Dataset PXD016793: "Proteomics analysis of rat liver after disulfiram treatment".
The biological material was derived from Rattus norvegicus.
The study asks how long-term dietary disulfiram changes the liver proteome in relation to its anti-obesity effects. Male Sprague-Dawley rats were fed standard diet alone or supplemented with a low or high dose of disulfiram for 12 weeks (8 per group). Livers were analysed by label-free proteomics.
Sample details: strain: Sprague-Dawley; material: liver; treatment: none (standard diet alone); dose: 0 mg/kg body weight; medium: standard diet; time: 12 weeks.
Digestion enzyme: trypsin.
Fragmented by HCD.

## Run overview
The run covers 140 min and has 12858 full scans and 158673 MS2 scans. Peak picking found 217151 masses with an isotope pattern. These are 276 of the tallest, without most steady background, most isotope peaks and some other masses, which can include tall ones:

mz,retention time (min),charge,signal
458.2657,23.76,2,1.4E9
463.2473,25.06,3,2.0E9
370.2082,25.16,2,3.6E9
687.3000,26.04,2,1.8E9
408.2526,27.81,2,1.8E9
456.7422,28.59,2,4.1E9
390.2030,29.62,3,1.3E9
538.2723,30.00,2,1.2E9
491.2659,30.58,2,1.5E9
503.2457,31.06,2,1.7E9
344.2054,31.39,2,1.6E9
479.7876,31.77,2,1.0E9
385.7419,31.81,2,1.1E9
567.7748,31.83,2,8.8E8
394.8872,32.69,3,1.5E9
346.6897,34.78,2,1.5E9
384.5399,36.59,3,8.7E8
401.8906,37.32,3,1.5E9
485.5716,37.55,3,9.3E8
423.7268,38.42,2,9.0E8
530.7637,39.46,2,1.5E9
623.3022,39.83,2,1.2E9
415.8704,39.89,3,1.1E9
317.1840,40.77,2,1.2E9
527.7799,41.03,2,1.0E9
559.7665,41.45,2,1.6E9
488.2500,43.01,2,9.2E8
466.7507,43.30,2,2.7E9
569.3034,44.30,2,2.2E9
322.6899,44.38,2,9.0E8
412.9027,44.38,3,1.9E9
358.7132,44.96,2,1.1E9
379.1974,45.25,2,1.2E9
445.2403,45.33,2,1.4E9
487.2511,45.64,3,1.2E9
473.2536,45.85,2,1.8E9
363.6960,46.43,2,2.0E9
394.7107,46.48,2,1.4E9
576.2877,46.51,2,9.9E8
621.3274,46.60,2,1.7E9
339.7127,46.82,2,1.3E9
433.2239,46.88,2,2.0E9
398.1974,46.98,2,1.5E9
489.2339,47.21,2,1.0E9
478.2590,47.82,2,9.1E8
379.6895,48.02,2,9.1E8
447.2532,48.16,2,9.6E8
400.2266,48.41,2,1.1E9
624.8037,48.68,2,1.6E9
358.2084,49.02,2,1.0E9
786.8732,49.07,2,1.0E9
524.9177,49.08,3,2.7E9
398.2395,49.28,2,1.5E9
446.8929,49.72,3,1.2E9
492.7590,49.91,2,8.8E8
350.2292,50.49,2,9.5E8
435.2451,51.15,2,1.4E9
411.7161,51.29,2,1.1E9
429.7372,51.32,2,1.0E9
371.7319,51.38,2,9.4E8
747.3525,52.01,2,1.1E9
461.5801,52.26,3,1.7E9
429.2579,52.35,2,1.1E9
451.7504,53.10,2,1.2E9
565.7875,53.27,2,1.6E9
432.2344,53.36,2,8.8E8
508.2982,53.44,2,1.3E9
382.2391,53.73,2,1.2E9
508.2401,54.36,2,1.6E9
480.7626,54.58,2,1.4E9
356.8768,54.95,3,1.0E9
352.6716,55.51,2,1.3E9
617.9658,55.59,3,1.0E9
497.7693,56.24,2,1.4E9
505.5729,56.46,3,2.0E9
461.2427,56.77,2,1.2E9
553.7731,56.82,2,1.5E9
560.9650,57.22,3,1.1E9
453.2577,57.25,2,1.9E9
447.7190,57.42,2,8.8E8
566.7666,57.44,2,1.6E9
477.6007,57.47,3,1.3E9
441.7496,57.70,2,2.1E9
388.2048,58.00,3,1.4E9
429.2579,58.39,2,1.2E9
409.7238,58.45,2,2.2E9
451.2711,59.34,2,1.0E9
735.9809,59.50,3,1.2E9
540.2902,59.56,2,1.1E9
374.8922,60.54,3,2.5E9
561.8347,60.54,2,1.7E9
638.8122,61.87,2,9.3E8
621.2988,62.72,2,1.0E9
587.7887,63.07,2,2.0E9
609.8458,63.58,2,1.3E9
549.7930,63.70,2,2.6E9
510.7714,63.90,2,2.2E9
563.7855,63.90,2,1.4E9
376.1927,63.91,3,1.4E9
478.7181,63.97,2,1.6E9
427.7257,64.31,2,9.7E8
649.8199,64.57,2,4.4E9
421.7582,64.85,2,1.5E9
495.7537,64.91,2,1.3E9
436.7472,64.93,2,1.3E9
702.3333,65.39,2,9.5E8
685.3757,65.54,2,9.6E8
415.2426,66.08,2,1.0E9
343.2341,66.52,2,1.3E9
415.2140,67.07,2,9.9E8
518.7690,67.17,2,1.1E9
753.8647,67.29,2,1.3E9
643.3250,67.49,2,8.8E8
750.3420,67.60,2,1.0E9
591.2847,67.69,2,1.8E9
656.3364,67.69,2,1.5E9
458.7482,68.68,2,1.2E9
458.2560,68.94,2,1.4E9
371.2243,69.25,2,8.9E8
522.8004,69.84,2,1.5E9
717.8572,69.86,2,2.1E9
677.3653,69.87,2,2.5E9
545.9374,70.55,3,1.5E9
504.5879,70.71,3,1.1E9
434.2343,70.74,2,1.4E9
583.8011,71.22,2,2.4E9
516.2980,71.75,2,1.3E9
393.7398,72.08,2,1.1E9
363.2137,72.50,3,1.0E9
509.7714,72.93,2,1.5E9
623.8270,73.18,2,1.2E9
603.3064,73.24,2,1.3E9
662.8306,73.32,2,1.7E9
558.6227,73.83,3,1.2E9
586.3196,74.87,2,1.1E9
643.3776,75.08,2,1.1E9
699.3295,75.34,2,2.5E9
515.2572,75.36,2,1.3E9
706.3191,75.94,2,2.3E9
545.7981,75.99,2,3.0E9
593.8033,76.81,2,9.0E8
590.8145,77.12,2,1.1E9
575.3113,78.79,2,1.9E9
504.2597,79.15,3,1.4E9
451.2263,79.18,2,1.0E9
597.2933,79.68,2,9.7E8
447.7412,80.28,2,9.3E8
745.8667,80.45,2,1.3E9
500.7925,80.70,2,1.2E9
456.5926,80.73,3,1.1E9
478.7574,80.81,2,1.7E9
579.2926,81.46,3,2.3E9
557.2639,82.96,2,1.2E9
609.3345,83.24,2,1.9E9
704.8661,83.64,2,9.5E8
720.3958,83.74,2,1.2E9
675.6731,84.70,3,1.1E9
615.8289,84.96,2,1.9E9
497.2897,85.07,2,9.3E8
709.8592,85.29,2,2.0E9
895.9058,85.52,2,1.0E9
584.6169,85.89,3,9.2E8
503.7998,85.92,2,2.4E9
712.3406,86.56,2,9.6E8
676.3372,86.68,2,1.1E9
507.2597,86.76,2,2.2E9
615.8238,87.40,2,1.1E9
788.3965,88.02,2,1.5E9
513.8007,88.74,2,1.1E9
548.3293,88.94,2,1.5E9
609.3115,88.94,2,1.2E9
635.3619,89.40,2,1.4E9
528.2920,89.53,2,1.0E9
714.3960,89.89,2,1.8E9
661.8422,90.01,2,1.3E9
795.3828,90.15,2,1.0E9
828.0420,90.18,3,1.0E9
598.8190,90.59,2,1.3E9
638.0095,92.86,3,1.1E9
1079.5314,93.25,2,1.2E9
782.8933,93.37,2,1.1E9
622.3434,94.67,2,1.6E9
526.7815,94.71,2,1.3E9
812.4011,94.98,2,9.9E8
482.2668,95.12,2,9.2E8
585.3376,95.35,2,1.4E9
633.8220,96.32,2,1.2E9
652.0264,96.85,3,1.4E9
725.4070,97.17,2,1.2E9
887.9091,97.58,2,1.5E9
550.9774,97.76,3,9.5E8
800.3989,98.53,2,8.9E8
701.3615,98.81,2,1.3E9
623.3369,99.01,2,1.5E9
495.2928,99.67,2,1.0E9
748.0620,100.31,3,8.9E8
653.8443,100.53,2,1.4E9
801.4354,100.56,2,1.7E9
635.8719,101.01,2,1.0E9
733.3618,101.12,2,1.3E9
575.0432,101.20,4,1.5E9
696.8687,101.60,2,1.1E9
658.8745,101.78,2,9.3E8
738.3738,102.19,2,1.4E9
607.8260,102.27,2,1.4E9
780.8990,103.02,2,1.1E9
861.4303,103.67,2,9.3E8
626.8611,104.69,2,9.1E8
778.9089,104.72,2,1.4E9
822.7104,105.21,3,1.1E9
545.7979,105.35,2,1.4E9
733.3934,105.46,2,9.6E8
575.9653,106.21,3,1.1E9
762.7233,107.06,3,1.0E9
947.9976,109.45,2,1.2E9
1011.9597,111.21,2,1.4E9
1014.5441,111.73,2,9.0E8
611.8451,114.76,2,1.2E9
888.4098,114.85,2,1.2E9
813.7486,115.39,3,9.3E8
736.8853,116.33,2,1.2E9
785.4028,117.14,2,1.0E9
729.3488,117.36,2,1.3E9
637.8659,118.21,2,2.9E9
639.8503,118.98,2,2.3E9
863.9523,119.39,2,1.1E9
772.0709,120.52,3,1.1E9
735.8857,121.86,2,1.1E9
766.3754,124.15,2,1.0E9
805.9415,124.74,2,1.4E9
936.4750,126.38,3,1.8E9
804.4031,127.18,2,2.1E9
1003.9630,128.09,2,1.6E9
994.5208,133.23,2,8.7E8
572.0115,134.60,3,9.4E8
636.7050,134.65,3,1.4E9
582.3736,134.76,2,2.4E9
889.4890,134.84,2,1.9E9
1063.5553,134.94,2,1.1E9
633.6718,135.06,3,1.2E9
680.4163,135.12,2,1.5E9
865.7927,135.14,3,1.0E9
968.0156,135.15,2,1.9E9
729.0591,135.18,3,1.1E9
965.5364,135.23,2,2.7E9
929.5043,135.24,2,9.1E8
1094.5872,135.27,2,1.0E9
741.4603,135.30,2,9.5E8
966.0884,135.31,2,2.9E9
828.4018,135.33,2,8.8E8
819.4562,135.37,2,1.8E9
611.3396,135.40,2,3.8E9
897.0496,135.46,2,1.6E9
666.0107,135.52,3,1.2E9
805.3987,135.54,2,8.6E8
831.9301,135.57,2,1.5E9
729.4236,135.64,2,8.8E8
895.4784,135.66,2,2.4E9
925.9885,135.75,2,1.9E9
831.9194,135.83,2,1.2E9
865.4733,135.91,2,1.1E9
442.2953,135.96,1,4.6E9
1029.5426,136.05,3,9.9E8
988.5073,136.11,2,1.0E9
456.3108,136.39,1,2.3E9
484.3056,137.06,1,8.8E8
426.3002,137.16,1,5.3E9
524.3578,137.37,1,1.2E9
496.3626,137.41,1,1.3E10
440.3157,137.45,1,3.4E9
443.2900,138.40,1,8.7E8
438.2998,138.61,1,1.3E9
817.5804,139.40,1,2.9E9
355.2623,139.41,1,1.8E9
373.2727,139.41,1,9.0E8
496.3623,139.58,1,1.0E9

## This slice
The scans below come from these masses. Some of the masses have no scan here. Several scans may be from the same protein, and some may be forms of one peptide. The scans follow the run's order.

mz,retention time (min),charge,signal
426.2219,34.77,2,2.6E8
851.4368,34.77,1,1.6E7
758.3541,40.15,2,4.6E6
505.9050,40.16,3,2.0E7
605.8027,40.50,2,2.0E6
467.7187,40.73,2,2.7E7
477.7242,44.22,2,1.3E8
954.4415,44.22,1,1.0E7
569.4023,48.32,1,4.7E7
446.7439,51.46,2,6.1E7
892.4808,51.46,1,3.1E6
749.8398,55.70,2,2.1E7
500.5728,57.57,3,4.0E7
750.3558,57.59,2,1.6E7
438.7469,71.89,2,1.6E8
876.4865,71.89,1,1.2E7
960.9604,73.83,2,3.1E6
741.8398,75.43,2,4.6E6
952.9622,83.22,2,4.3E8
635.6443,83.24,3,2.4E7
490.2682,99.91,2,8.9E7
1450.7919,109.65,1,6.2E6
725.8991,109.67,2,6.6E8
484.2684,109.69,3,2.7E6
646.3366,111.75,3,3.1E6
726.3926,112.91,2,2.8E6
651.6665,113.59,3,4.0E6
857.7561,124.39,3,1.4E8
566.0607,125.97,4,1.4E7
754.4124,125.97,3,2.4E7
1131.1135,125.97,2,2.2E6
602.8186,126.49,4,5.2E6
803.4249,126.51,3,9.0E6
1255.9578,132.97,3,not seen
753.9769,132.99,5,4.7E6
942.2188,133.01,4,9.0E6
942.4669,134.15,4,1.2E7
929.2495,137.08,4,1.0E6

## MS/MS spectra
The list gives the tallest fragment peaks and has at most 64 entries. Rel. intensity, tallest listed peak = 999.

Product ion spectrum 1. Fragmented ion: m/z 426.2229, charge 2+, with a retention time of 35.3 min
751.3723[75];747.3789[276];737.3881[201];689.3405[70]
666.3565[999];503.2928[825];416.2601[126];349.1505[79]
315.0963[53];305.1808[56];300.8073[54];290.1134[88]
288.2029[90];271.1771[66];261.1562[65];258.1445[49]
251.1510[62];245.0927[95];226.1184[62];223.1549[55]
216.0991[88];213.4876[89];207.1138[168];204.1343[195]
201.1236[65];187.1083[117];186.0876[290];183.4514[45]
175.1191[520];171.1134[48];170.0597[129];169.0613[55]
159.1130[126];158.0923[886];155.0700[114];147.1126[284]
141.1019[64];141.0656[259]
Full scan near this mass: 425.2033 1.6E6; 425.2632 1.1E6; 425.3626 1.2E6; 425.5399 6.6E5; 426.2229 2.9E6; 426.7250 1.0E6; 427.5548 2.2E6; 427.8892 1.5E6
What it could be:
  NAYSQIR | 0.99
From: Alpha-aminoadipic semialdehyde dehydrogenase (Aldh7a1, Q64057)
Assignments: 666.3565 = y5; 158.0923 = a2; 503.2928 = y4; 175.1191 = y1; 186.0876 = b2; 737.3881 = y6; 416.2601 = y3; 288.2029 = y2; 216.0991 = SQ internal; 349.1505 = b3; 271.1771 = y2-NH3; 169.0613 = b2-NH3

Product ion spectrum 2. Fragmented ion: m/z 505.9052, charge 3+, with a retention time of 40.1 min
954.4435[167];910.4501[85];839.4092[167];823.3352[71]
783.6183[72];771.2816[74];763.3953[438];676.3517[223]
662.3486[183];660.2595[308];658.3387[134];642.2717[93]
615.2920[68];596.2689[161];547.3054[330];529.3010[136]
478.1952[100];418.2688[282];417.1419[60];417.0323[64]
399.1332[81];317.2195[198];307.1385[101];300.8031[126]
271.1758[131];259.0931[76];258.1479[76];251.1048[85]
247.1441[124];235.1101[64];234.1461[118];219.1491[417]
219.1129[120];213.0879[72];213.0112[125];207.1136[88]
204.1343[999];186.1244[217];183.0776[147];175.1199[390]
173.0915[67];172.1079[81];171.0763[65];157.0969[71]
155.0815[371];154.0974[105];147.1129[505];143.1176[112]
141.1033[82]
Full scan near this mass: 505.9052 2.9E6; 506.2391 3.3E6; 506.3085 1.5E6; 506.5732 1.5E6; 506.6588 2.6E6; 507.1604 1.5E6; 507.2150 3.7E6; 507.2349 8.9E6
What it could be:
  QASM(+15.99)KDYEETIGK | 0.99
From: Alpha-aminoadipic semialdehyde dehydrogenase (Aldh7a1, Q64057)
Assignments: 204.1343 = y2; 147.1129 = y1; 547.3054 = y5; 660.2595 = b6-NH3; 418.2688 = y4; 676.3517 = y6; 186.1244 = y2-H2O; 317.2195 = y3; 839.4092 = y7; 954.4435 = y8; 183.0776 = b2-NH3; 529.3010 = y5-H2O; 658.3387 = y6-H2O; 478.1952 = SM(+15.99)KD internal; 172.1079 = a2; 259.0931 = EE internal; 823.3352 = b7-NH3; 615.2920 = y10²⁺; 417.1419 = b4-NH3

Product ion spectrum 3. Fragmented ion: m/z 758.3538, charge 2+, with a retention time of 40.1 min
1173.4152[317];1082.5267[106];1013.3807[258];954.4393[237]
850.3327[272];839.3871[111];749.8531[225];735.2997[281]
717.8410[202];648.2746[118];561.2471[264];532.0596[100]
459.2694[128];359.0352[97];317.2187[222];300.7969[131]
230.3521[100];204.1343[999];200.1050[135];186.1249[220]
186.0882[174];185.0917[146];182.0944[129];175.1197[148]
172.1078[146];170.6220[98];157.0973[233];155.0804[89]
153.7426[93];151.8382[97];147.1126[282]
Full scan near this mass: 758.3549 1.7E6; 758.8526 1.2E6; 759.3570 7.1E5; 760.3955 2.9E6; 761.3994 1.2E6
The same neutral mass as scan 2, in a different charge state and at about the same time. The peaks in common include that scan's y1, y2, y3 and y8.
What it could be:
  QASM(+15.99)KDYEETIGK | 0.99
From: Alpha-aminoadipic semialdehyde dehydrogenase (Aldh7a1, Q64057)
Assignments: 204.1343 = y2; 147.1126 = y1; 954.4393 = y8; 317.2187 = y3; 186.1249 = y2-H2O; 172.1078 = a2; 200.1050 = b2; 182.0944 = b2-H2O; 648.2746 = b11-NH3²⁺; 1082.5267 = y9

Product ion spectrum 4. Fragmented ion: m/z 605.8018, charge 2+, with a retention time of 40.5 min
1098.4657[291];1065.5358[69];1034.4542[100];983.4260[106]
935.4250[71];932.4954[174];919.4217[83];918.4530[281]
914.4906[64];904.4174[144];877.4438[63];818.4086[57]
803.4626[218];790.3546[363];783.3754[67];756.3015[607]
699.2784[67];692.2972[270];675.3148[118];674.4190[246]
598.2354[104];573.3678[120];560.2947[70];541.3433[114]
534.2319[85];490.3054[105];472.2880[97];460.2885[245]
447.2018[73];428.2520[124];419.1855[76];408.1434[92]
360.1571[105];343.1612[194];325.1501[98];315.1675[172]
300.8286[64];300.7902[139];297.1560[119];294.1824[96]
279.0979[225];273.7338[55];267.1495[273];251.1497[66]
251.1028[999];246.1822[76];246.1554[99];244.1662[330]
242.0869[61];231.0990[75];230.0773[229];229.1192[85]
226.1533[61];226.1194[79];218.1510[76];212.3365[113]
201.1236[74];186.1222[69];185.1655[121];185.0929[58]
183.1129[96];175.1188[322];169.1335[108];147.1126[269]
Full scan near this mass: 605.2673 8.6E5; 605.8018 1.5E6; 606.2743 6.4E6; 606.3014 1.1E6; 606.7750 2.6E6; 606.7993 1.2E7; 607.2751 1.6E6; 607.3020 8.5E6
What it could be:
  DYEETIGK(+57.02)AK | 0.75
From: Alpha-aminoadipic semialdehyde dehydrogenase (Aldh7a1, Q64057), if the peptide is right
Assignments: 251.1028 = a2; 147.1126 = y1; 674.4190 = y6; 460.2885 = y4; 279.0979 = b2; 803.4626 = y7; 932.4954 = y8; 573.3678 = y5; 408.1434 = b3; 218.1510 = y2; 201.1236 = y2-NH3; 914.4906 = y8-H2O

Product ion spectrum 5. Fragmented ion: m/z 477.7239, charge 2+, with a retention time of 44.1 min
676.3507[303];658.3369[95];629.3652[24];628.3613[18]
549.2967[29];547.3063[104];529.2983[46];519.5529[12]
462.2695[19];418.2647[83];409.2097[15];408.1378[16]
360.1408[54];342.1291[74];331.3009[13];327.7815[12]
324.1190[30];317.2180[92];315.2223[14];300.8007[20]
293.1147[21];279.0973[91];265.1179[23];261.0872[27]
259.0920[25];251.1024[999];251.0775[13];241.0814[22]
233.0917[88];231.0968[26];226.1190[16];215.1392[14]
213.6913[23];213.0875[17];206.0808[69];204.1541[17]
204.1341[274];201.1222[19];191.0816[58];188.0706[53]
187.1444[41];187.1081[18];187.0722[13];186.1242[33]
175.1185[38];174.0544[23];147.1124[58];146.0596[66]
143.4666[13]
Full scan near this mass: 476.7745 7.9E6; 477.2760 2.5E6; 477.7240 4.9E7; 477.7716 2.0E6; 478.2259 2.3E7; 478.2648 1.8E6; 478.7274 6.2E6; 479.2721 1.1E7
Relative to scan 3, the neutral mass is about 561.26 Da lighter. Shared peaks include scan 3's y1, y2 and y3.
What it could be:
  DYEETIGK | 0.99
From: Alpha-aminoadipic semialdehyde dehydrogenase (Aldh7a1, Q64057)
Assignments: 251.1024 = a2; 676.3507 = y6; 204.1341 = y2; 547.3063 = y5; 658.3369 = y6-H2O; 317.2180 = y3; 279.0973 = b2; 418.2647 = y4; 342.1291 = EET-H2O internal; 147.1124 = y1; 360.1408 = EET internal; 529.2983 = y5-H2O; 187.1444 = TI-CO internal; 186.1242 = y2-H2O; 261.0872 = b2-H2O; 231.0968 = ET internal; 259.0920 = EE internal; 265.1179 = YE-CO internal; 241.0814 = EE-H2O internal; 293.1147 = YE internal; 201.1222 = y4-NH3²⁺; 187.1081 = y2-NH3; 213.0875 = ET-H2O internal; 408.1378 = b3; 215.1392 = TI internal

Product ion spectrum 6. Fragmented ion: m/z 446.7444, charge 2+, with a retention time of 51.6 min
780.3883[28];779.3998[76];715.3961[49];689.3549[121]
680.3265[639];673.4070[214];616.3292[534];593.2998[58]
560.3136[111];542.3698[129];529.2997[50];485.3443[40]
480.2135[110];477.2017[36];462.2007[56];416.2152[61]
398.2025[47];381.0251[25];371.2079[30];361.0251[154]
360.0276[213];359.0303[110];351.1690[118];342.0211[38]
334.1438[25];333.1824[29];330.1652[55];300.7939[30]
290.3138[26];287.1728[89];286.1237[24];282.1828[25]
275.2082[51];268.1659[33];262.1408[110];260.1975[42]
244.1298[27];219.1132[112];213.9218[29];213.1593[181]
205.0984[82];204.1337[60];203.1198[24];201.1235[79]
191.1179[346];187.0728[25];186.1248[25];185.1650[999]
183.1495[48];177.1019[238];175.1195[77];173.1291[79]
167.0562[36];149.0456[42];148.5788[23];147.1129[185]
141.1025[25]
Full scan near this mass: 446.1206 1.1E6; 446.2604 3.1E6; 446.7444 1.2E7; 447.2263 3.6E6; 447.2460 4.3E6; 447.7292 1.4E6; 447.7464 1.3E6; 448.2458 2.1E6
What it could be:
  LVSLEM(+15.99)GK | 0.99
From: Alpha-aminoadipic semialdehyde dehydrogenase (Aldh7a1, Q64057)
Assignments: 185.1650 = a2; 680.3265 = y6; 616.3292 = y6-CH4SO; 147.1129 = y1; 213.1593 = b2; 689.3549 = b6; 351.1690 = y3; 480.2135 = y4; 287.1728 = y3-CH4SO; 201.1235 = SL internal; 173.1291 = SL-CO internal; 779.3998 = y7; 416.2152 = y4-CH4SO; 204.1337 = y2; 593.2998 = y5; 462.2007 = y4-H2O; 330.1652 = SLE internal; 529.2997 = y5-CH4SO; 715.3961 = y7-CH4SO; 477.2017 = SLEM(+15.99) internal; 282.1828 = b3-H2O; 334.1438 = y3-NH3; 186.1248 = y2-H2O

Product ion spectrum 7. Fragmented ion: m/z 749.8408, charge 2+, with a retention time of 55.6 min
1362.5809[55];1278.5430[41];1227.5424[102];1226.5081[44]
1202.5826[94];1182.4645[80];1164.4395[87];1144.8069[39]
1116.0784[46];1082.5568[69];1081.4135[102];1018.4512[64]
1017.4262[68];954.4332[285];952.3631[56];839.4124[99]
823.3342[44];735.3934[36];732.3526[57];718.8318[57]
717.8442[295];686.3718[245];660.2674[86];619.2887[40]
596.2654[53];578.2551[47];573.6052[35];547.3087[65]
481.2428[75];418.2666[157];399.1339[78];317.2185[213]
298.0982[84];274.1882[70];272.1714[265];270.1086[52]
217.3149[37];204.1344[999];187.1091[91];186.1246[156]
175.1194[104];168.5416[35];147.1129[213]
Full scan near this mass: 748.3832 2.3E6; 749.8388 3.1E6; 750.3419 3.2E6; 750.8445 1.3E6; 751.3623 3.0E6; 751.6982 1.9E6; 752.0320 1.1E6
Compared with scan 3, the neutral mass is about 17.03 Da lighter. Shared peaks include scan 3's y1, y2, y3 and y8.
What it could be:
  (-17.03)-QASM(+15.99)KDYEETIGK | 0.99
From: Alpha-aminoadipic semialdehyde dehydrogenase (Aldh7a1, Q64057)
Assignments: 204.1344 = y2; 717.8442 = precursor-CH4SO²⁺; 954.4332 = y8; 147.1129 = y1; 317.2185 = y3; 418.2666 = y4; 186.1246 = y2-H2O; 1081.4135 = b9; 839.4124 = y7; 187.1091 = y2-NH3; 660.2674 = b6; 1182.4645 = b10; 399.1339 = b4-H2O; 481.2428 = b5-CH4SO; 547.3087 = y5; 952.3631 = b8; 596.2654 = b6-CH4SO; 270.1086 = b3; 823.3342 = b7

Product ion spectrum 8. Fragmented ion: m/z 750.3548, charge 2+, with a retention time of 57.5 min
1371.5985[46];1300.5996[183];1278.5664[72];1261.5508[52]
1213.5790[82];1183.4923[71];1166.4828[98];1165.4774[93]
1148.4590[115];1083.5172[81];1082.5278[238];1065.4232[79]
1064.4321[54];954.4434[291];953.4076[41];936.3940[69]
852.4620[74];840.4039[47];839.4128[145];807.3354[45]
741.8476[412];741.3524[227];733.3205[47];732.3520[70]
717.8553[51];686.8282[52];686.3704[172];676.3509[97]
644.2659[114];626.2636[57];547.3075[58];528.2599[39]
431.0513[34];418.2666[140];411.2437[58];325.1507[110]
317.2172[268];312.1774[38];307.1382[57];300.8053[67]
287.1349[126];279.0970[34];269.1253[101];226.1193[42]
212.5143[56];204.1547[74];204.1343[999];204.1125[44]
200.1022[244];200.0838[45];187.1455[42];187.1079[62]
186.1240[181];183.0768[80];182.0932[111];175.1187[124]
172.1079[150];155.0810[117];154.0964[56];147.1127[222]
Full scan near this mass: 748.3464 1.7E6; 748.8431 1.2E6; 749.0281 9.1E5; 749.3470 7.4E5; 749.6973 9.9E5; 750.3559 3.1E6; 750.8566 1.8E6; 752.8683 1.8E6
Compared with scan 3, the neutral mass is about 16.00 Da lighter. The peaks in common include that scan's b2, y1, y2, y3, y8 and y9.
What it could be:
  QASMKDYEETIGK | 0.99
From: Alpha-aminoadipic semialdehyde dehydrogenase (Aldh7a1, Q64057)
Assignments: 204.1343 = y2; 741.8476 = precursor-NH3²⁺; 954.4434 = y8; 317.2172 = y3; 200.1022 = b2; 1082.5278 = y9; 741.3524 = precursor-H2O²⁺; 147.1127 = y1; 1300.5996 = y11; 186.1240 = y2-H2O; 172.1079 = a2; 839.4128 = y7; 418.2666 = y4; 287.1349 = b3; 644.2659 = b6-NH3; 182.0932 = b2-H2O; 269.1253 = b3-H2O; 1166.4828 = b10-H2O iso1; 676.3509 = y6; 1165.4774 = b10-H2O; 1213.5790 = y10; 183.0768 = b2-NH3; 1065.4232 = b9-NH3; 1278.5664 = b11-H2O; 1183.4923 = b10; 187.1079 = y2-NH3; 547.3075 = y5; 1064.4321 = b9-H2O; 807.3354 = b7-NH3; 953.4076 = b8; 528.2599 = b5-H2O; 279.0970 = DY internal

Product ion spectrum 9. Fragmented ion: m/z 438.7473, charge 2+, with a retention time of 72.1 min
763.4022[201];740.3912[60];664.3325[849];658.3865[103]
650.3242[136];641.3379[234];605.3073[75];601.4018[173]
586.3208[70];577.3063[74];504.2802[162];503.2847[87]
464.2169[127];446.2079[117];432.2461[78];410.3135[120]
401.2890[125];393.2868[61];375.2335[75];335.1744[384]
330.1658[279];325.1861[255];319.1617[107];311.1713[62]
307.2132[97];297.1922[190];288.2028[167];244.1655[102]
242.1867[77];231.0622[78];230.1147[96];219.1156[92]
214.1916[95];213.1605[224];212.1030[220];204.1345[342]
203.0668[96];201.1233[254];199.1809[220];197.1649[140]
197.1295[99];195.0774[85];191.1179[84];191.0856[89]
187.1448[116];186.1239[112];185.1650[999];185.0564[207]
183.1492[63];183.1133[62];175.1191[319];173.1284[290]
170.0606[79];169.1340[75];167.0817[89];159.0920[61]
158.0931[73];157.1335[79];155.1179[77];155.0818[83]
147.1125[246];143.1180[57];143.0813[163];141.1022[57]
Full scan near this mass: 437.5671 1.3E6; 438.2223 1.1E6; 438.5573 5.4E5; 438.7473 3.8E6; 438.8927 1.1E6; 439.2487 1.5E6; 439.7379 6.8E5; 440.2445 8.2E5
Compared with scan 6, this peptide measures about 15.99 Da lighter. The peaks in common include that scan's b2, y1 and y2. Shifted by that mass: scan 6's y3 to 335.1744, y4 to 464.2169, y5 to 577.3063, y6 to 664.3325, y7 to 763.4022.
What it could be:
  LVSLEMGK | 0.99
From: Alpha-aminoadipic semialdehyde dehydrogenase (Aldh7a1, Q64057)
Assignments: 185.1650 = a2; 664.3325 = y6; 335.1744 = y3; 204.1345 = y2; 330.1658 = SLE internal; 147.1125 = y1; 213.1605 = b2; 763.4022 = y7; 464.2169 = y4; 446.2079 = y4-H2O; 186.1239 = y2-H2O; 577.3063 = y5

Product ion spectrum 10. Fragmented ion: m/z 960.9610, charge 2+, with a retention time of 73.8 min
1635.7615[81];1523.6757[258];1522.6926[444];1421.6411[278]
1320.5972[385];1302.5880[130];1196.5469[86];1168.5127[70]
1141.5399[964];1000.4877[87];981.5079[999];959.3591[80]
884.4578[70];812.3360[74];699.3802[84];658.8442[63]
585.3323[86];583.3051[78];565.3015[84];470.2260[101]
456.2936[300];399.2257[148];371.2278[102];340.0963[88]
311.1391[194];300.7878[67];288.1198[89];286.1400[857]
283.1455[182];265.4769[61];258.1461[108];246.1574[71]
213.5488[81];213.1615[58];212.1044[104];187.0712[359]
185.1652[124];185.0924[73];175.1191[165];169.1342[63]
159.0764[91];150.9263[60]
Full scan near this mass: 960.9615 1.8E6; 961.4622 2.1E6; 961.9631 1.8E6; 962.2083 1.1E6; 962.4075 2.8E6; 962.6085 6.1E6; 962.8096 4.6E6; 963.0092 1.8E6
What it could be: no peptide assigned

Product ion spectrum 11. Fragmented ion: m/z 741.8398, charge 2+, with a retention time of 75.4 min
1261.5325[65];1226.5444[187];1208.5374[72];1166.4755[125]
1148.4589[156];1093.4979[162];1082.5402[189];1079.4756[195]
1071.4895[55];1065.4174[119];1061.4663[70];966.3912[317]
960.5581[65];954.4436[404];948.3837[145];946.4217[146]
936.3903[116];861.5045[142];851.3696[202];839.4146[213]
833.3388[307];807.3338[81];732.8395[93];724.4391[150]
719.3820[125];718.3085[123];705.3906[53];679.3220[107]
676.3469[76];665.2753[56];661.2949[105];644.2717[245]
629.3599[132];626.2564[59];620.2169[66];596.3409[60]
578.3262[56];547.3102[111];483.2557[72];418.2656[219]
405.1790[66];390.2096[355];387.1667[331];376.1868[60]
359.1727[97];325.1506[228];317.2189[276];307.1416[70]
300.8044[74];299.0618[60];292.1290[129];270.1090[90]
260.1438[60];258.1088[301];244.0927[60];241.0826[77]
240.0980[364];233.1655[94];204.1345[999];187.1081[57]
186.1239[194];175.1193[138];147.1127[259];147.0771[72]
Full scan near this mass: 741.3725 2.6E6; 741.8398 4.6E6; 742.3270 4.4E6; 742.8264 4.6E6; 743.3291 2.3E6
Against scan 7, this peptide measures about 16.00 Da lighter. Recurring here: that scan's b3, y1, y2, y3, y4, y5, y7 and y8. Shifted by that mass: that scan's b6 to 644.2717, b7 to 807.3338, b9 to 1065.4174, b10 to 1166.4755.
What it could be:
  (-17.03)-QASMKDYEETIGK | 0.99
From: Alpha-aminoadipic semialdehyde dehydrogenase (Aldh7a1, Q64057)
Assignments: 204.1345 = y2; 954.4436 = y8; 317.2189 = y3; 147.1127 = y1; 644.2717 = b6; 418.2656 = y4; 839.4146 = y7; 186.1239 = y2-H2O; 1082.5402 = y9; 1148.4589 = b10-H2O; 1166.4755 = b10; 1065.4174 = b9; 547.3102 = y5; 732.8395 = precursor-H2O²⁺; 270.1090 = b3; 807.3338 = b7; 676.3469 = y6; 1261.5325 = b11-H2O; 626.2564 = b6-H2O; 187.1081 = y2-NH3

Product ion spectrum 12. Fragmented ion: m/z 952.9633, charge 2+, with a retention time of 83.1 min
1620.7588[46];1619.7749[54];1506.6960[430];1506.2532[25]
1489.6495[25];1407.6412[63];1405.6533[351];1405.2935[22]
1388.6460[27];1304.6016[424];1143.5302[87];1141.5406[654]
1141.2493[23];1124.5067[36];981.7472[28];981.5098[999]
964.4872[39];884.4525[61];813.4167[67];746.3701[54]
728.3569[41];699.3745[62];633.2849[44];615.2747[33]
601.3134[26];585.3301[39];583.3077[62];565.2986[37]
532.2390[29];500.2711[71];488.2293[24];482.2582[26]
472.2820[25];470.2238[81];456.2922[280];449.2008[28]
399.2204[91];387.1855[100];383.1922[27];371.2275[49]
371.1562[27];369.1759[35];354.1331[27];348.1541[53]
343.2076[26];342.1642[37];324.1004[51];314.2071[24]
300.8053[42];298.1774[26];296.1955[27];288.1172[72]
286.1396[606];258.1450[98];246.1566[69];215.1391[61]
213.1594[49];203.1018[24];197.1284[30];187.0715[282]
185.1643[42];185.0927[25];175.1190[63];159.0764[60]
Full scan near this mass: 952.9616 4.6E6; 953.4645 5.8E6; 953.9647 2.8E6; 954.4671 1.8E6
What it could be:
  GEVITTYC(+57.02)PANNEPIAR | 0.99
From: Alpha-aminoadipic semialdehyde dehydrogenase (Aldh7a1, Q64057)
Assignments: 981.5098 = y9; 1141.5406 = y10; 286.1396 = b3; 1506.6960 = y13; 1304.6016 = y11; 1405.6533 = y12; 187.0715 = b2; 456.2922 = y4; 258.1450 = a3; 399.2204 = b4; 500.2711 = b5; 246.1566 = y2; 813.4167 = y7; 175.1190 = y1; 699.3745 = y6; 583.3077 = b6-H2O; 215.1391 = IT internal; 884.4525 = y8; 159.0764 = a2; 746.3701 = b7-H2O; 1619.7749 = y14; 324.1004 = YC(+57.02) internal; 213.1594 = VI internal; 371.2275 = a4; 185.1643 = VI-CO internal; 585.3301 = y5; 964.4872 = y9-NH3; 1124.5067 = y10-NH3; 197.1284 = IT-H2O internal; 296.1955 = VIT-H2O internal; 1388.6460 = y12-NH3; 482.2582 = b5-H2O; 601.3134 = b6; 185.0927 = TT-H2O internal; 1489.6495 = y13-NH3; 203.1018 = TT internal; 314.2071 = VIT internal

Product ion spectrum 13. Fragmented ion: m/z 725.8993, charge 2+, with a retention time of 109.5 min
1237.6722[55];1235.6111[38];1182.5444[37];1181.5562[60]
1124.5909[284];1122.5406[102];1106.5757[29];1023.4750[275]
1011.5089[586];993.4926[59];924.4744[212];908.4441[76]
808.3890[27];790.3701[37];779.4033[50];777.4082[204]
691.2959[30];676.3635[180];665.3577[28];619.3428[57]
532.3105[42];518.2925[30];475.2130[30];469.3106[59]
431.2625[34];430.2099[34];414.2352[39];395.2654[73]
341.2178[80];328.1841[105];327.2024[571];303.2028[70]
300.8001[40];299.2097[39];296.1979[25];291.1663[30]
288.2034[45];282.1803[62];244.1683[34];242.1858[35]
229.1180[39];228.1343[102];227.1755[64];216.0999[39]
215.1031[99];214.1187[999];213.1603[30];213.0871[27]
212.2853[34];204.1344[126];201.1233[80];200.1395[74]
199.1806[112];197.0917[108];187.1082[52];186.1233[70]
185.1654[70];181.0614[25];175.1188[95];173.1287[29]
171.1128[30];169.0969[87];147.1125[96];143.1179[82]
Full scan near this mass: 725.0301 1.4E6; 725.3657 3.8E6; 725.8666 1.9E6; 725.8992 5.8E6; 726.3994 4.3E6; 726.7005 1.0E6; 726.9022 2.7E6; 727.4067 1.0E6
What it could be:
  VNLLSFTGSTQVGK | 0.99
From: Alpha-aminoadipic semialdehyde dehydrogenase (Aldh7a1, Q64057)
Assignments: 214.1187 = b2; 1011.5089 = y10; 327.2024 = b3; 1124.5909 = y11; 924.4744 = y9; 777.4082 = y8; 676.3635 = y7; 204.1344 = y2; 199.1806 = LL-CO internal; 197.0917 = b2-NH3; 228.1343 = NL internal; 147.1125 = y1; 341.2178 = NLL internal; 201.1233 = LS internal; 200.1395 = NL-CO internal; 186.1233 = a2; 303.2028 = y3; 227.1755 = LL internal; 993.4926 = y10-H2O; 619.3428 = y6; 1237.6722 = y12; 187.1082 = y2-NH3; 532.3105 = y5; 299.2097 = a3; 414.2352 = y4-NH3; 431.2625 = y4; 1106.5757 = y11-H2O; 173.1287 = LS-CO internal

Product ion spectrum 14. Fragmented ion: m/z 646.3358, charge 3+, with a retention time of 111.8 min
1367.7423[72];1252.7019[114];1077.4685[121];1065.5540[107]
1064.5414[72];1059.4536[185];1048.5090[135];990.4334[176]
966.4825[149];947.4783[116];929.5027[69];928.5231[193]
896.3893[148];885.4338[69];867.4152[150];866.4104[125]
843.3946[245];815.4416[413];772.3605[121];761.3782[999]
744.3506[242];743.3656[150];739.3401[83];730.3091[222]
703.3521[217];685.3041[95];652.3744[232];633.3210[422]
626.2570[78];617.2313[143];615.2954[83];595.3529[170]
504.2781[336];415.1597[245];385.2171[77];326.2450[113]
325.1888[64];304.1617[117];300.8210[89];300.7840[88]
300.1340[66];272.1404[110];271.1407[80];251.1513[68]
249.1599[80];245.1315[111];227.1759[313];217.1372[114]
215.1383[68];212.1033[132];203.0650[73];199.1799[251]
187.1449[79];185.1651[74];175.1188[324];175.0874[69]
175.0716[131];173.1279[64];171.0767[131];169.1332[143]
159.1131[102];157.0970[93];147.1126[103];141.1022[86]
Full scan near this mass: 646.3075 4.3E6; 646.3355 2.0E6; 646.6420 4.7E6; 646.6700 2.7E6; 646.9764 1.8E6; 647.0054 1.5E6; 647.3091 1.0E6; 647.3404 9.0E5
What it could be:
  VGNPW(+15.99)DPNILYGPLHTK | 0.65
  VGNP(+15.99)WDPNILYGPLHTK | 0.10
From: Alpha-aminoadipic semialdehyde dehydrogenase (Aldh7a1, Q64057), if the peptide is right
Assignments (best match): 815.4416 = y7; 652.3744 = y6; 928.5231 = y8; 595.3529 = y5; 896.3893 = b8; 1252.7019 = y11; 147.1126 = y1; 685.3041 = b6; 157.0970 = b2; 271.1407 = b3; 385.2171 = y3; 1367.7423 = y12

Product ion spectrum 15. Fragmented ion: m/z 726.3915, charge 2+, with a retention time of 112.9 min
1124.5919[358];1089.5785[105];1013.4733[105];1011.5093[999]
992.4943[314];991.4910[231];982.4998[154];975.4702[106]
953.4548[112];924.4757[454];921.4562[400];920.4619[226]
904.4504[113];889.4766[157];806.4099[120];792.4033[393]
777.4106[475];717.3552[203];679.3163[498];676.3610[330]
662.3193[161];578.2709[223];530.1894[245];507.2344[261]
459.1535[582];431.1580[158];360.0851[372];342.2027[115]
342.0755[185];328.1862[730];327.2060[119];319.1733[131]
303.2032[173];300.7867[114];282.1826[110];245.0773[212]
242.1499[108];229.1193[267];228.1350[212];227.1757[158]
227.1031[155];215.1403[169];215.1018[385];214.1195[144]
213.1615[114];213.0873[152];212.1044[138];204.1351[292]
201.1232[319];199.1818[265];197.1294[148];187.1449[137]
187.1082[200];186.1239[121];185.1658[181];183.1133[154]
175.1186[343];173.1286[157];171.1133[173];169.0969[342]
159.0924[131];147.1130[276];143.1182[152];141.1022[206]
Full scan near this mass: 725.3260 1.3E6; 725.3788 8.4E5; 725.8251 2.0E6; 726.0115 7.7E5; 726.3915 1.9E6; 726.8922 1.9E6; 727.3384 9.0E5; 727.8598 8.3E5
Compared with scan 13, this peptide measures about 0.98 Da heavier. Recurring here: that scan's y1, y2, y3, y7, y8, y9, y10 and y11. Shifted by that mass: scan 13's b2 to 215.1018, b3 to 328.1862.
What it could be:
  VN(+0.98)LLSFTGSTQVGK | 0.98
From: Alpha-aminoadipic semialdehyde dehydrogenase (Aldh7a1, Q64057)
Assignments: 1011.5093 = y10; 328.1862 = b3; 777.4106 = y8; 924.4757 = y9; 215.1018 = b2; 1124.5919 = y11; 676.3610 = y7; 204.1351 = y2; 147.1130 = y1; 920.4619 = b9; 187.1082 = a2; 303.2032 = y3; 186.1239 = y2-H2O; 342.2027 = N(+0.98)LL internal

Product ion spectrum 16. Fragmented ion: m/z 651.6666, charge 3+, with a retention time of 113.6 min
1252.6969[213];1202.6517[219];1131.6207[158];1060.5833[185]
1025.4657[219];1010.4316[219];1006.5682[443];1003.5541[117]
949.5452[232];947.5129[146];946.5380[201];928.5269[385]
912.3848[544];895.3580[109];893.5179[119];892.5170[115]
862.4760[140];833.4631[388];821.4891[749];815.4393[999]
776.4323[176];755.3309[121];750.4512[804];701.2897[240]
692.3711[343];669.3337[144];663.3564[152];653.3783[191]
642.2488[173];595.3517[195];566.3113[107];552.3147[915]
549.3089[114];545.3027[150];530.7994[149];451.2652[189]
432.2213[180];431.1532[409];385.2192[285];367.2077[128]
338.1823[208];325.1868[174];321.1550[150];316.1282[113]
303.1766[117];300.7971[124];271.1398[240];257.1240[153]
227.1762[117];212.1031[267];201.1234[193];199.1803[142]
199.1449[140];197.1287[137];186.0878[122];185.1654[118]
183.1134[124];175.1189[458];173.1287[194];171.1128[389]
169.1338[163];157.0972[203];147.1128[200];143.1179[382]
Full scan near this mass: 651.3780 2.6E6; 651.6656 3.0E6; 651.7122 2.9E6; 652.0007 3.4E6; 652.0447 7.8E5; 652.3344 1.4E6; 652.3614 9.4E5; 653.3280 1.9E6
What it could be:
  VGNPW(+31.99)DPNILYGPLHTK | 0.85
From: Alpha-aminoadipic semialdehyde dehydrogenase (Aldh7a1, Q64057)
Assignments: 815.4393 = y7; 912.3848 = b8; 431.1532 = PW(+31.99)D internal; 928.5269 = y8; 385.2192 = y3; 701.2897 = b6; 271.1398 = b3; 1025.4657 = b9; 1252.6969 = y11; 157.0972 = b2; 147.1128 = y1; 595.3517 = y5; 325.1868 = PNI internal; 642.2488 = PW(+31.99)DPN internal; 367.2077 = y3-H2O; 755.3309 = PW(+31.99)DPNI internal; 895.3580 = b8-NH3

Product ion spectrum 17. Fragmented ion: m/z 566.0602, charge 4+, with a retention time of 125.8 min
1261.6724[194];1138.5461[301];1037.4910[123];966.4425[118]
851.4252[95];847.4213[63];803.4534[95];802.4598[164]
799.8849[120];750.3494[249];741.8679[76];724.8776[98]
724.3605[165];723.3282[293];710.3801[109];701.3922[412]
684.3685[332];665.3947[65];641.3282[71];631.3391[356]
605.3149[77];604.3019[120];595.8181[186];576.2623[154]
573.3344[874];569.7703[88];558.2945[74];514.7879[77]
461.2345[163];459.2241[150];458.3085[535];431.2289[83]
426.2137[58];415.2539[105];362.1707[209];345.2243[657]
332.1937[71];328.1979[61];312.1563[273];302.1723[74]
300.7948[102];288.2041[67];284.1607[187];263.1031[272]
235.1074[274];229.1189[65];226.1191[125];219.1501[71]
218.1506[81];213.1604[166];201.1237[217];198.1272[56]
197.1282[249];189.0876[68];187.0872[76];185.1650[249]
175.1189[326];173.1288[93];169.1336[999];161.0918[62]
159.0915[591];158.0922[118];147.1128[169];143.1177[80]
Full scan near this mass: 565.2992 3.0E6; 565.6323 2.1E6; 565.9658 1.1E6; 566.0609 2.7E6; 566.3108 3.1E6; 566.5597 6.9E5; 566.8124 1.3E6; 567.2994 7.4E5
What it could be:
  STLLIHHPQYAWLQDLGLR | 0.99
From: Alpha-aminoadipic semialdehyde dehydrogenase (Aldh7a1, Q64057)
Assignments: 573.3344 = y5; 345.2243 = y3; 159.0915 = immonium W; 458.3085 = y4; 701.3922 = y6; 631.3391 = b11²⁺; 684.3685 = y6-NH3; 175.1189 = y1; 235.1074 = YA internal; 201.1237 = DL-CO internal; 1261.6724 = b11; 284.1607 = b3-H2O; 595.8181 = b10²⁺; 802.4598 = b7; 226.1191 = PQ internal; 158.0922 = y1-NH3; 415.2539 = b4; 302.1723 = b3; 189.0876 = b2; 288.2041 = y2; 229.1189 = DL internal; 665.3947 = b6; 161.0918 = a2; 328.1979 = y3-NH3

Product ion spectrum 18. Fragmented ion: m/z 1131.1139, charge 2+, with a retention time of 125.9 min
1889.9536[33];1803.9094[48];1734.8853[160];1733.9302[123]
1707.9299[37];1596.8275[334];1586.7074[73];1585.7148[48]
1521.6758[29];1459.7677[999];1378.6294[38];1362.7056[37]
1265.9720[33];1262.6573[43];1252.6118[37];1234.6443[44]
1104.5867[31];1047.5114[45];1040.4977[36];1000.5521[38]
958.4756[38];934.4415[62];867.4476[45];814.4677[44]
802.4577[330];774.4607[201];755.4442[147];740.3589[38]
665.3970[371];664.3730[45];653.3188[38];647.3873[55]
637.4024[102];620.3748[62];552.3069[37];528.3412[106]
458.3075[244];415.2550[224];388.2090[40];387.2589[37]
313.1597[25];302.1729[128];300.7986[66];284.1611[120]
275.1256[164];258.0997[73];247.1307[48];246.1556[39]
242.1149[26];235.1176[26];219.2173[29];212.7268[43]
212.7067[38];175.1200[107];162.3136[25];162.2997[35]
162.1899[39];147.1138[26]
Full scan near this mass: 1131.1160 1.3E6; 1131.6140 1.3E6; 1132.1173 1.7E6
The same neutral mass as scan 17, in a different charge state and at about the same time. Recurring here: that scan's b3, b4, b6, b7, y1 and y4.
What it could be:
  STLLIHHPQYAWLQDLGLR | 0.99
From: Alpha-aminoadipic semialdehyde dehydrogenase (Aldh7a1, Q64057)
Assignments: 1459.7677 = y12; 665.3970 = b6; 1596.8275 = y13; 802.4577 = b7; 458.3075 = y4; 415.2550 = b4; 774.4607 = a7; 275.1256 = HH internal; 302.1729 = b3; 284.1611 = b3-H2O; 175.1200 = y1; 528.3412 = b5; 637.4024 = a6; 647.3873 = b6-H2O; 247.1307 = HH-CO internal; 1803.9094 = b15; 867.4476 = y14²⁺; 814.4677 = y7; 1234.6443 = y10; 388.2090 = IHH internal; 1000.5521 = y8; 1362.7056 = y11; 387.2589 = a4; 235.1176 = HP internal

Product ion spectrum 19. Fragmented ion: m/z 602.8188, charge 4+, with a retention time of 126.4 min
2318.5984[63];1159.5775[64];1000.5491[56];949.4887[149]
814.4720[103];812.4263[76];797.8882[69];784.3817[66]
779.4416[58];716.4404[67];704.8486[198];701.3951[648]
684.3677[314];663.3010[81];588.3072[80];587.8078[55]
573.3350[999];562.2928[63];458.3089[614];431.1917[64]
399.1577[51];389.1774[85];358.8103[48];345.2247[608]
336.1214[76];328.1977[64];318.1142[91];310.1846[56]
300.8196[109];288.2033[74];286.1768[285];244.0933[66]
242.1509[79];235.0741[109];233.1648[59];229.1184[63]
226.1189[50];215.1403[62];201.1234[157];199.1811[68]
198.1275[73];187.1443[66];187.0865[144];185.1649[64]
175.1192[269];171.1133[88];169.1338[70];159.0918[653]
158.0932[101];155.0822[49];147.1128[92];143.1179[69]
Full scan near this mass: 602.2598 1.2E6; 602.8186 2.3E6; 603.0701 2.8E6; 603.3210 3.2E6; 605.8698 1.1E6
Relative to scan 18, the neutral mass is about 147.03 Da heavier. Recurring here: that scan's y1, y4, y7 and y8. Shifted by that mass: that scan's b4 to 562.2928 (b5 here), b6 to 812.4263 (b7 here), b7 to 949.4887 (b8 here).
What it could be:
  M(+15.99)STLLIHHPQYAWLQDLGLR | 0.99
From: Alpha-aminoadipic semialdehyde dehydrogenase (Aldh7a1, Q64057)
Assignments: 573.3350 = y5; 159.0918 = immonium W; 701.3951 = y6; 458.3089 = y4; 345.2247 = y3; 684.3677 = y6-NH3; 175.1192 = y1; 704.8486 = b12²⁺; 201.1234 = DL-CO internal; 949.4887 = b8; 235.0741 = b2; 814.4720 = y7; 158.0932 = y1-NH3; 318.1142 = b3-H2O; 171.1133 = LG internal; 588.3072 = b10²⁺ iso1; 242.1509 = LQ internal; 336.1214 = b3; 812.4263 = b7; 288.2033 = y2; 143.1179 = LG-CO internal; 797.8882 = b13²⁺; 244.0933 = QD internal; 187.1443 = TL-CO internal; 328.1977 = y3-NH3; 431.1917 = b4-H2O; 229.1184 = DL internal; 562.2928 = b5; 215.1403 = TL internal; 1000.5491 = y8; 587.8078 = b10²⁺; 226.1189 = PQ internal

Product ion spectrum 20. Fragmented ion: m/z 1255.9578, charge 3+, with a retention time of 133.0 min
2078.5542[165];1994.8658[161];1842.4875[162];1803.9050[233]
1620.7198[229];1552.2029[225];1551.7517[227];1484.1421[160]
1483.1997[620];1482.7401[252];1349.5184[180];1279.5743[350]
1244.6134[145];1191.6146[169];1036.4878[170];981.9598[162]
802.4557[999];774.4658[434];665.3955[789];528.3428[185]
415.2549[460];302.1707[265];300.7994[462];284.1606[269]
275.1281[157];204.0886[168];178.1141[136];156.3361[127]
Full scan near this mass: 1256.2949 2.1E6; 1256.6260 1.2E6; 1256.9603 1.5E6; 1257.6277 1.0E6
Compared with scan 18, the neutral mass is about 1504.64 Da heavier. The peaks in common include that scan's b3, b4, b5, b6, b7 and b15.
What it could be:
  STLLIHHPQYAWLQDLGLREDNEGVFNGSWGGR | 0.90
From: Alpha-aminoadipic semialdehyde dehydrogenase (Aldh7a1, Q64057)
Assignments: 802.4557 = b7; 665.3955 = b6; 415.2549 = b4; 1279.5743 = y12; 284.1606 = b3-H2O; 302.1707 = b3; 1803.9050 = b15; 528.3428 = b5; 1036.4878 = y10; 981.9598 = y18²⁺

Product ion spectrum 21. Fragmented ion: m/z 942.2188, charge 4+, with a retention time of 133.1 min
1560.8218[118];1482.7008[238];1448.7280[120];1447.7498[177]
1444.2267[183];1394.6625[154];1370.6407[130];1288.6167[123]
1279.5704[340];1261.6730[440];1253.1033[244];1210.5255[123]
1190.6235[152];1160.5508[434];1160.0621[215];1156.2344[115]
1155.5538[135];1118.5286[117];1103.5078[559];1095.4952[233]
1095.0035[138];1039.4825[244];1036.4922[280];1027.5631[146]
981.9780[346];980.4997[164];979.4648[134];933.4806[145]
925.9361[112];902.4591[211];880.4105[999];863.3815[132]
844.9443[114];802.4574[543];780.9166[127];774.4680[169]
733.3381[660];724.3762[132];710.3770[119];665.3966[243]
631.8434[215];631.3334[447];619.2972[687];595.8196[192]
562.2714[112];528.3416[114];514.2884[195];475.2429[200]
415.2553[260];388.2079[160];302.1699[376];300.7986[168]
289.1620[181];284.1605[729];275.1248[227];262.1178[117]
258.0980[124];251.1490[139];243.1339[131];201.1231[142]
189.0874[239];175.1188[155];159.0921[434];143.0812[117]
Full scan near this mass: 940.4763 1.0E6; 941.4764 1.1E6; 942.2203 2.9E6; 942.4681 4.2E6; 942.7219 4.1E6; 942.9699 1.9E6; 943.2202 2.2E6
Same neutral mass as scan 20, in a different charge state and at about the same time. The peaks in common include scan 20's b3, b4, b5, b6, b7, y10, y12 and y18²⁺.
What it could be:
  STLLIHHPQYAWLQDLGLREDNEGVFNGSWGGR | 0.99
From: Alpha-aminoadipic semialdehyde dehydrogenase (Aldh7a1, Q64057)
Assignments: 880.4105 = y8; 284.1605 = b3-H2O; 619.2972 = y6; 733.3381 = y7; 1103.5078 = y20²⁺; 802.4574 = b7; 631.3334 = b11²⁺; 1261.6730 = b11; 159.0921 = immonium W; 302.1699 = b3; 981.9780 = y18²⁺; 1279.5704 = y12; 1036.4922 = y10; 415.2553 = b4; 1039.4825 = y19²⁺; 1253.1033 = y22²⁺; 665.3966 = b6; 189.0874 = b2; 1482.7008 = y26²⁺; 275.1248 = HH internal; 1160.0621 = y21²⁺; 902.4591 = b15²⁺; 475.2429 = y4; 514.2884 = b9²⁺; 595.8196 = b10²⁺; 289.1620 = y3; 1447.7498 = b12; 388.2079 = IHH internal; 175.1188 = y1; 1190.6235 = b10; 1027.5631 = b9; 251.1490 = IH internal; 1095.0035 = y20-NH3²⁺; 1155.5538 = y30³⁺; 979.4648 = y9; 724.3762 = b12²⁺; 863.3815 = y8-NH3; 780.9166 = b13²⁺; 1288.6167 = y23²⁺; 1560.8218 = b13; 262.1178 = FN internal; 528.3416 = b5; 844.9443 = b14²⁺; 562.2714 = y5

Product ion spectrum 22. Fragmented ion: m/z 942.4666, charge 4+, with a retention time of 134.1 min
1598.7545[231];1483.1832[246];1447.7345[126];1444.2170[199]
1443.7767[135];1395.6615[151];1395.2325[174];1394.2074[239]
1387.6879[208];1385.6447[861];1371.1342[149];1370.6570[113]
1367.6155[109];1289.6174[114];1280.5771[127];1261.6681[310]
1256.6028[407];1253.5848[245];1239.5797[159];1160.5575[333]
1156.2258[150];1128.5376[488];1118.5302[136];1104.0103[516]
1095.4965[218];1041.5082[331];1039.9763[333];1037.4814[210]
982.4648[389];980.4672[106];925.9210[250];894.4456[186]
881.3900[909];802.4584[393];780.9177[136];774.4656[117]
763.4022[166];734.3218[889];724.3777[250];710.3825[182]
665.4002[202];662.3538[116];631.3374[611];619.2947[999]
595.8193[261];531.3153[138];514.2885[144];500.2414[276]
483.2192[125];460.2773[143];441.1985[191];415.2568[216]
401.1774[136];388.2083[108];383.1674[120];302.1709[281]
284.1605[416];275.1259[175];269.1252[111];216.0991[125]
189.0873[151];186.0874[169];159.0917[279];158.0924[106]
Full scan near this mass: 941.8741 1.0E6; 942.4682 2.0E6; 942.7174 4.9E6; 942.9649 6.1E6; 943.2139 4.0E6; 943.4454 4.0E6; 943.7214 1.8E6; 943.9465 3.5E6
Relative to scan 20, this peptide measures about 0.99 Da heavier. The peaks in common include that scan's b3, b4, b6 and b7. Shifted by that mass, divided by the ion's charge: that scan's y10 to 1037.4814, y12 to 1280.5771, y18²⁺ to 982.4648.
What it could be:
  STLLIHHPQYAWLQDLGLREDNEGVFN(+0.98)GSWGGR | 0.99
From: Alpha-aminoadipic semialdehyde dehydrogenase (Aldh7a1, Q64057)
Assignments: 619.2947 = y6; 881.3900 = y8; 734.3218 = y7; 631.3374 = b11²⁺; 1104.0103 = y20²⁺; 284.1605 = b3-H2O; 802.4584 = b7; 982.4648 = y18²⁺; 1039.9763 = y19²⁺; 1160.5575 = y21²⁺; 1261.6681 = b11; 302.1709 = b3; 159.0917 = immonium W; 595.8193 = b10²⁺; 724.3777 = b12²⁺; 925.9210 = y17²⁺; 1483.1832 = y26²⁺; 1253.5848 = y22²⁺; 1394.2074 = b24²⁺; 1095.4965 = y20-NH3²⁺; 415.2568 = b4; 1037.4814 = y10; 665.4002 = b6; 441.1985 = y8²⁺; 275.1259 = HH internal; 189.0873 = b2; 514.2885 = b9²⁺; 780.9177 = b13²⁺; 401.1774 = RED internal; 1280.5771 = y12; 1447.7345 = b12; 383.1674 = RED-H2O internal; 774.4656 = a7; 388.2083 = IHH internal; 980.4672 = y9; 158.0924 = y1-NH3

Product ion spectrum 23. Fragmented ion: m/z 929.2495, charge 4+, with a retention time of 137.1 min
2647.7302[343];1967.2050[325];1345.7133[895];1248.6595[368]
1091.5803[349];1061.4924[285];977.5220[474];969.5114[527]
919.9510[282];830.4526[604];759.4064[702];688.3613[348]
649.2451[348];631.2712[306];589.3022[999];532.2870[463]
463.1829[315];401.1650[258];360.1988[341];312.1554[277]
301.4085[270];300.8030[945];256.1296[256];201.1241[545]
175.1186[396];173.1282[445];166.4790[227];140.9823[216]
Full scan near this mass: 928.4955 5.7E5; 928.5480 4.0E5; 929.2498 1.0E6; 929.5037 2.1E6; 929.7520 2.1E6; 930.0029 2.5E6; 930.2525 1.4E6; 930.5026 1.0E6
What it could be:
  SLLELGGNNAIIAFEDADLSLVLPSALFAAVGTAGQR | 0.90
From: Alpha-aminoadipic semialdehyde dehydrogenase (Aldh7a1, Q64057)
Assignments: 589.3022 = y6; 1345.7133 = y14; 759.4064 = y8; 830.4526 = y9; 201.1241 = b2; 969.5114 = b10; 977.5220 = y10; 532.2870 = y5; 173.1282 = a2; 175.1186 = y1; 1248.6595 = y13; 688.3613 = y7; 360.1988 = y3; 463.1829 = AFED internal; 256.1296 = PSA internal

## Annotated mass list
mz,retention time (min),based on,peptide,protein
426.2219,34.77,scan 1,NAYSQIR,Aldh7a1
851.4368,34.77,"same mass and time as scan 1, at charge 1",NAYSQIR,Aldh7a1
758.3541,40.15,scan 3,QASM(+15.99)KDYEETIGK,Aldh7a1
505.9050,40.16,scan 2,QASM(+15.99)KDYEETIGK,Aldh7a1
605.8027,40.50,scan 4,DYEETIGK(+57.02)AK (uncertain),"Aldh7a1, if the peptide is right"
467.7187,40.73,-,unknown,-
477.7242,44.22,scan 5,DYEETIGK,Aldh7a1
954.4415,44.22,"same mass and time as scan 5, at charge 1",DYEETIGK,Aldh7a1
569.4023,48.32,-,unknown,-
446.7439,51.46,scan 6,LVSLEM(+15.99)GK,Aldh7a1
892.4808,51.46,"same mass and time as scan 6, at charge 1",LVSLEM(+15.99)GK,Aldh7a1
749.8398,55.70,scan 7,(-17.03)-QASM(+15.99)KDYEETIGK,Aldh7a1
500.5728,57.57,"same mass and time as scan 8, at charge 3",QASMKDYEETIGK,Aldh7a1
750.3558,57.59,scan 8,QASMKDYEETIGK,Aldh7a1
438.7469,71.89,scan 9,LVSLEMGK,Aldh7a1
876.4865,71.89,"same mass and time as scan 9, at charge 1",LVSLEMGK,Aldh7a1
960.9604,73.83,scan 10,unknown,-
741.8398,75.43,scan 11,(-17.03)-QASMKDYEETIGK,Aldh7a1
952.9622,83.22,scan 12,GEVITTYC(+57.02)PANNEPIAR,Aldh7a1
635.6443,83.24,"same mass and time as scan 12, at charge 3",GEVITTYC(+57.02)PANNEPIAR,Aldh7a1
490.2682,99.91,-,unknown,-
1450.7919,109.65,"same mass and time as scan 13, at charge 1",VNLLSFTGSTQVGK,Aldh7a1
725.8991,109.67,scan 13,VNLLSFTGSTQVGK,Aldh7a1
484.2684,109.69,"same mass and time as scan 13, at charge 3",VNLLSFTGSTQVGK,Aldh7a1
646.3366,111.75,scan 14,VGNPW(+15.99)DPNILYGPLHTK (uncertain),"Aldh7a1, if the peptide is right"
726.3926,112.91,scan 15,VN(+0.98)LLSFTGSTQVGK,Aldh7a1
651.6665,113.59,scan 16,VGNPW(+31.99)DPNILYGPLHTK,Aldh7a1
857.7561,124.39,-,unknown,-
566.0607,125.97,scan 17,STLLIHHPQYAWLQDLGLR,Aldh7a1
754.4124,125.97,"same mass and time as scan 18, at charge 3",STLLIHHPQYAWLQDLGLR,Aldh7a1
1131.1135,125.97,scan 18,STLLIHHPQYAWLQDLGLR,Aldh7a1
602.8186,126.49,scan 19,M(+15.99)STLLIHHPQYAWLQDLGLR,Aldh7a1
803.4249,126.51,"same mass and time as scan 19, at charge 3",M(+15.99)STLLIHHPQYAWLQDLGLR,Aldh7a1
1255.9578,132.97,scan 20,STLLIHHPQYAWLQDLGLREDNEGVFNGSWGGR,Aldh7a1
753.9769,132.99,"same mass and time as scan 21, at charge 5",STLLIHHPQYAWLQDLGLREDNEGVFNGSWGGR,Aldh7a1
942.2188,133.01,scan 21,STLLIHHPQYAWLQDLGLREDNEGVFNGSWGGR,Aldh7a1
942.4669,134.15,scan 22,STLLIHHPQYAWLQDLGLREDNEGVFN(+0.98)GSWGGR,Aldh7a1
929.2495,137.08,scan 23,SLLELGGNNAIIAFEDADLSLVLPSALFAAVGTAGQR,Aldh7a1

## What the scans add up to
- Scans 1, 2, 3, 5, 6, 7, 8, 9, 11, 12, 13, 15, 16, 17, 18, 19, 20, 21, 22 and 23: 11 peptides of Alpha-aminoadipic semialdehyde dehydrogenase (Aldh7a1, Q64057). These scans cover residues 29-79, 82-94, 131-138, 267-280, 293-329 and 352-375 of its 539 residues. Scans 4 and 14 may belong here too.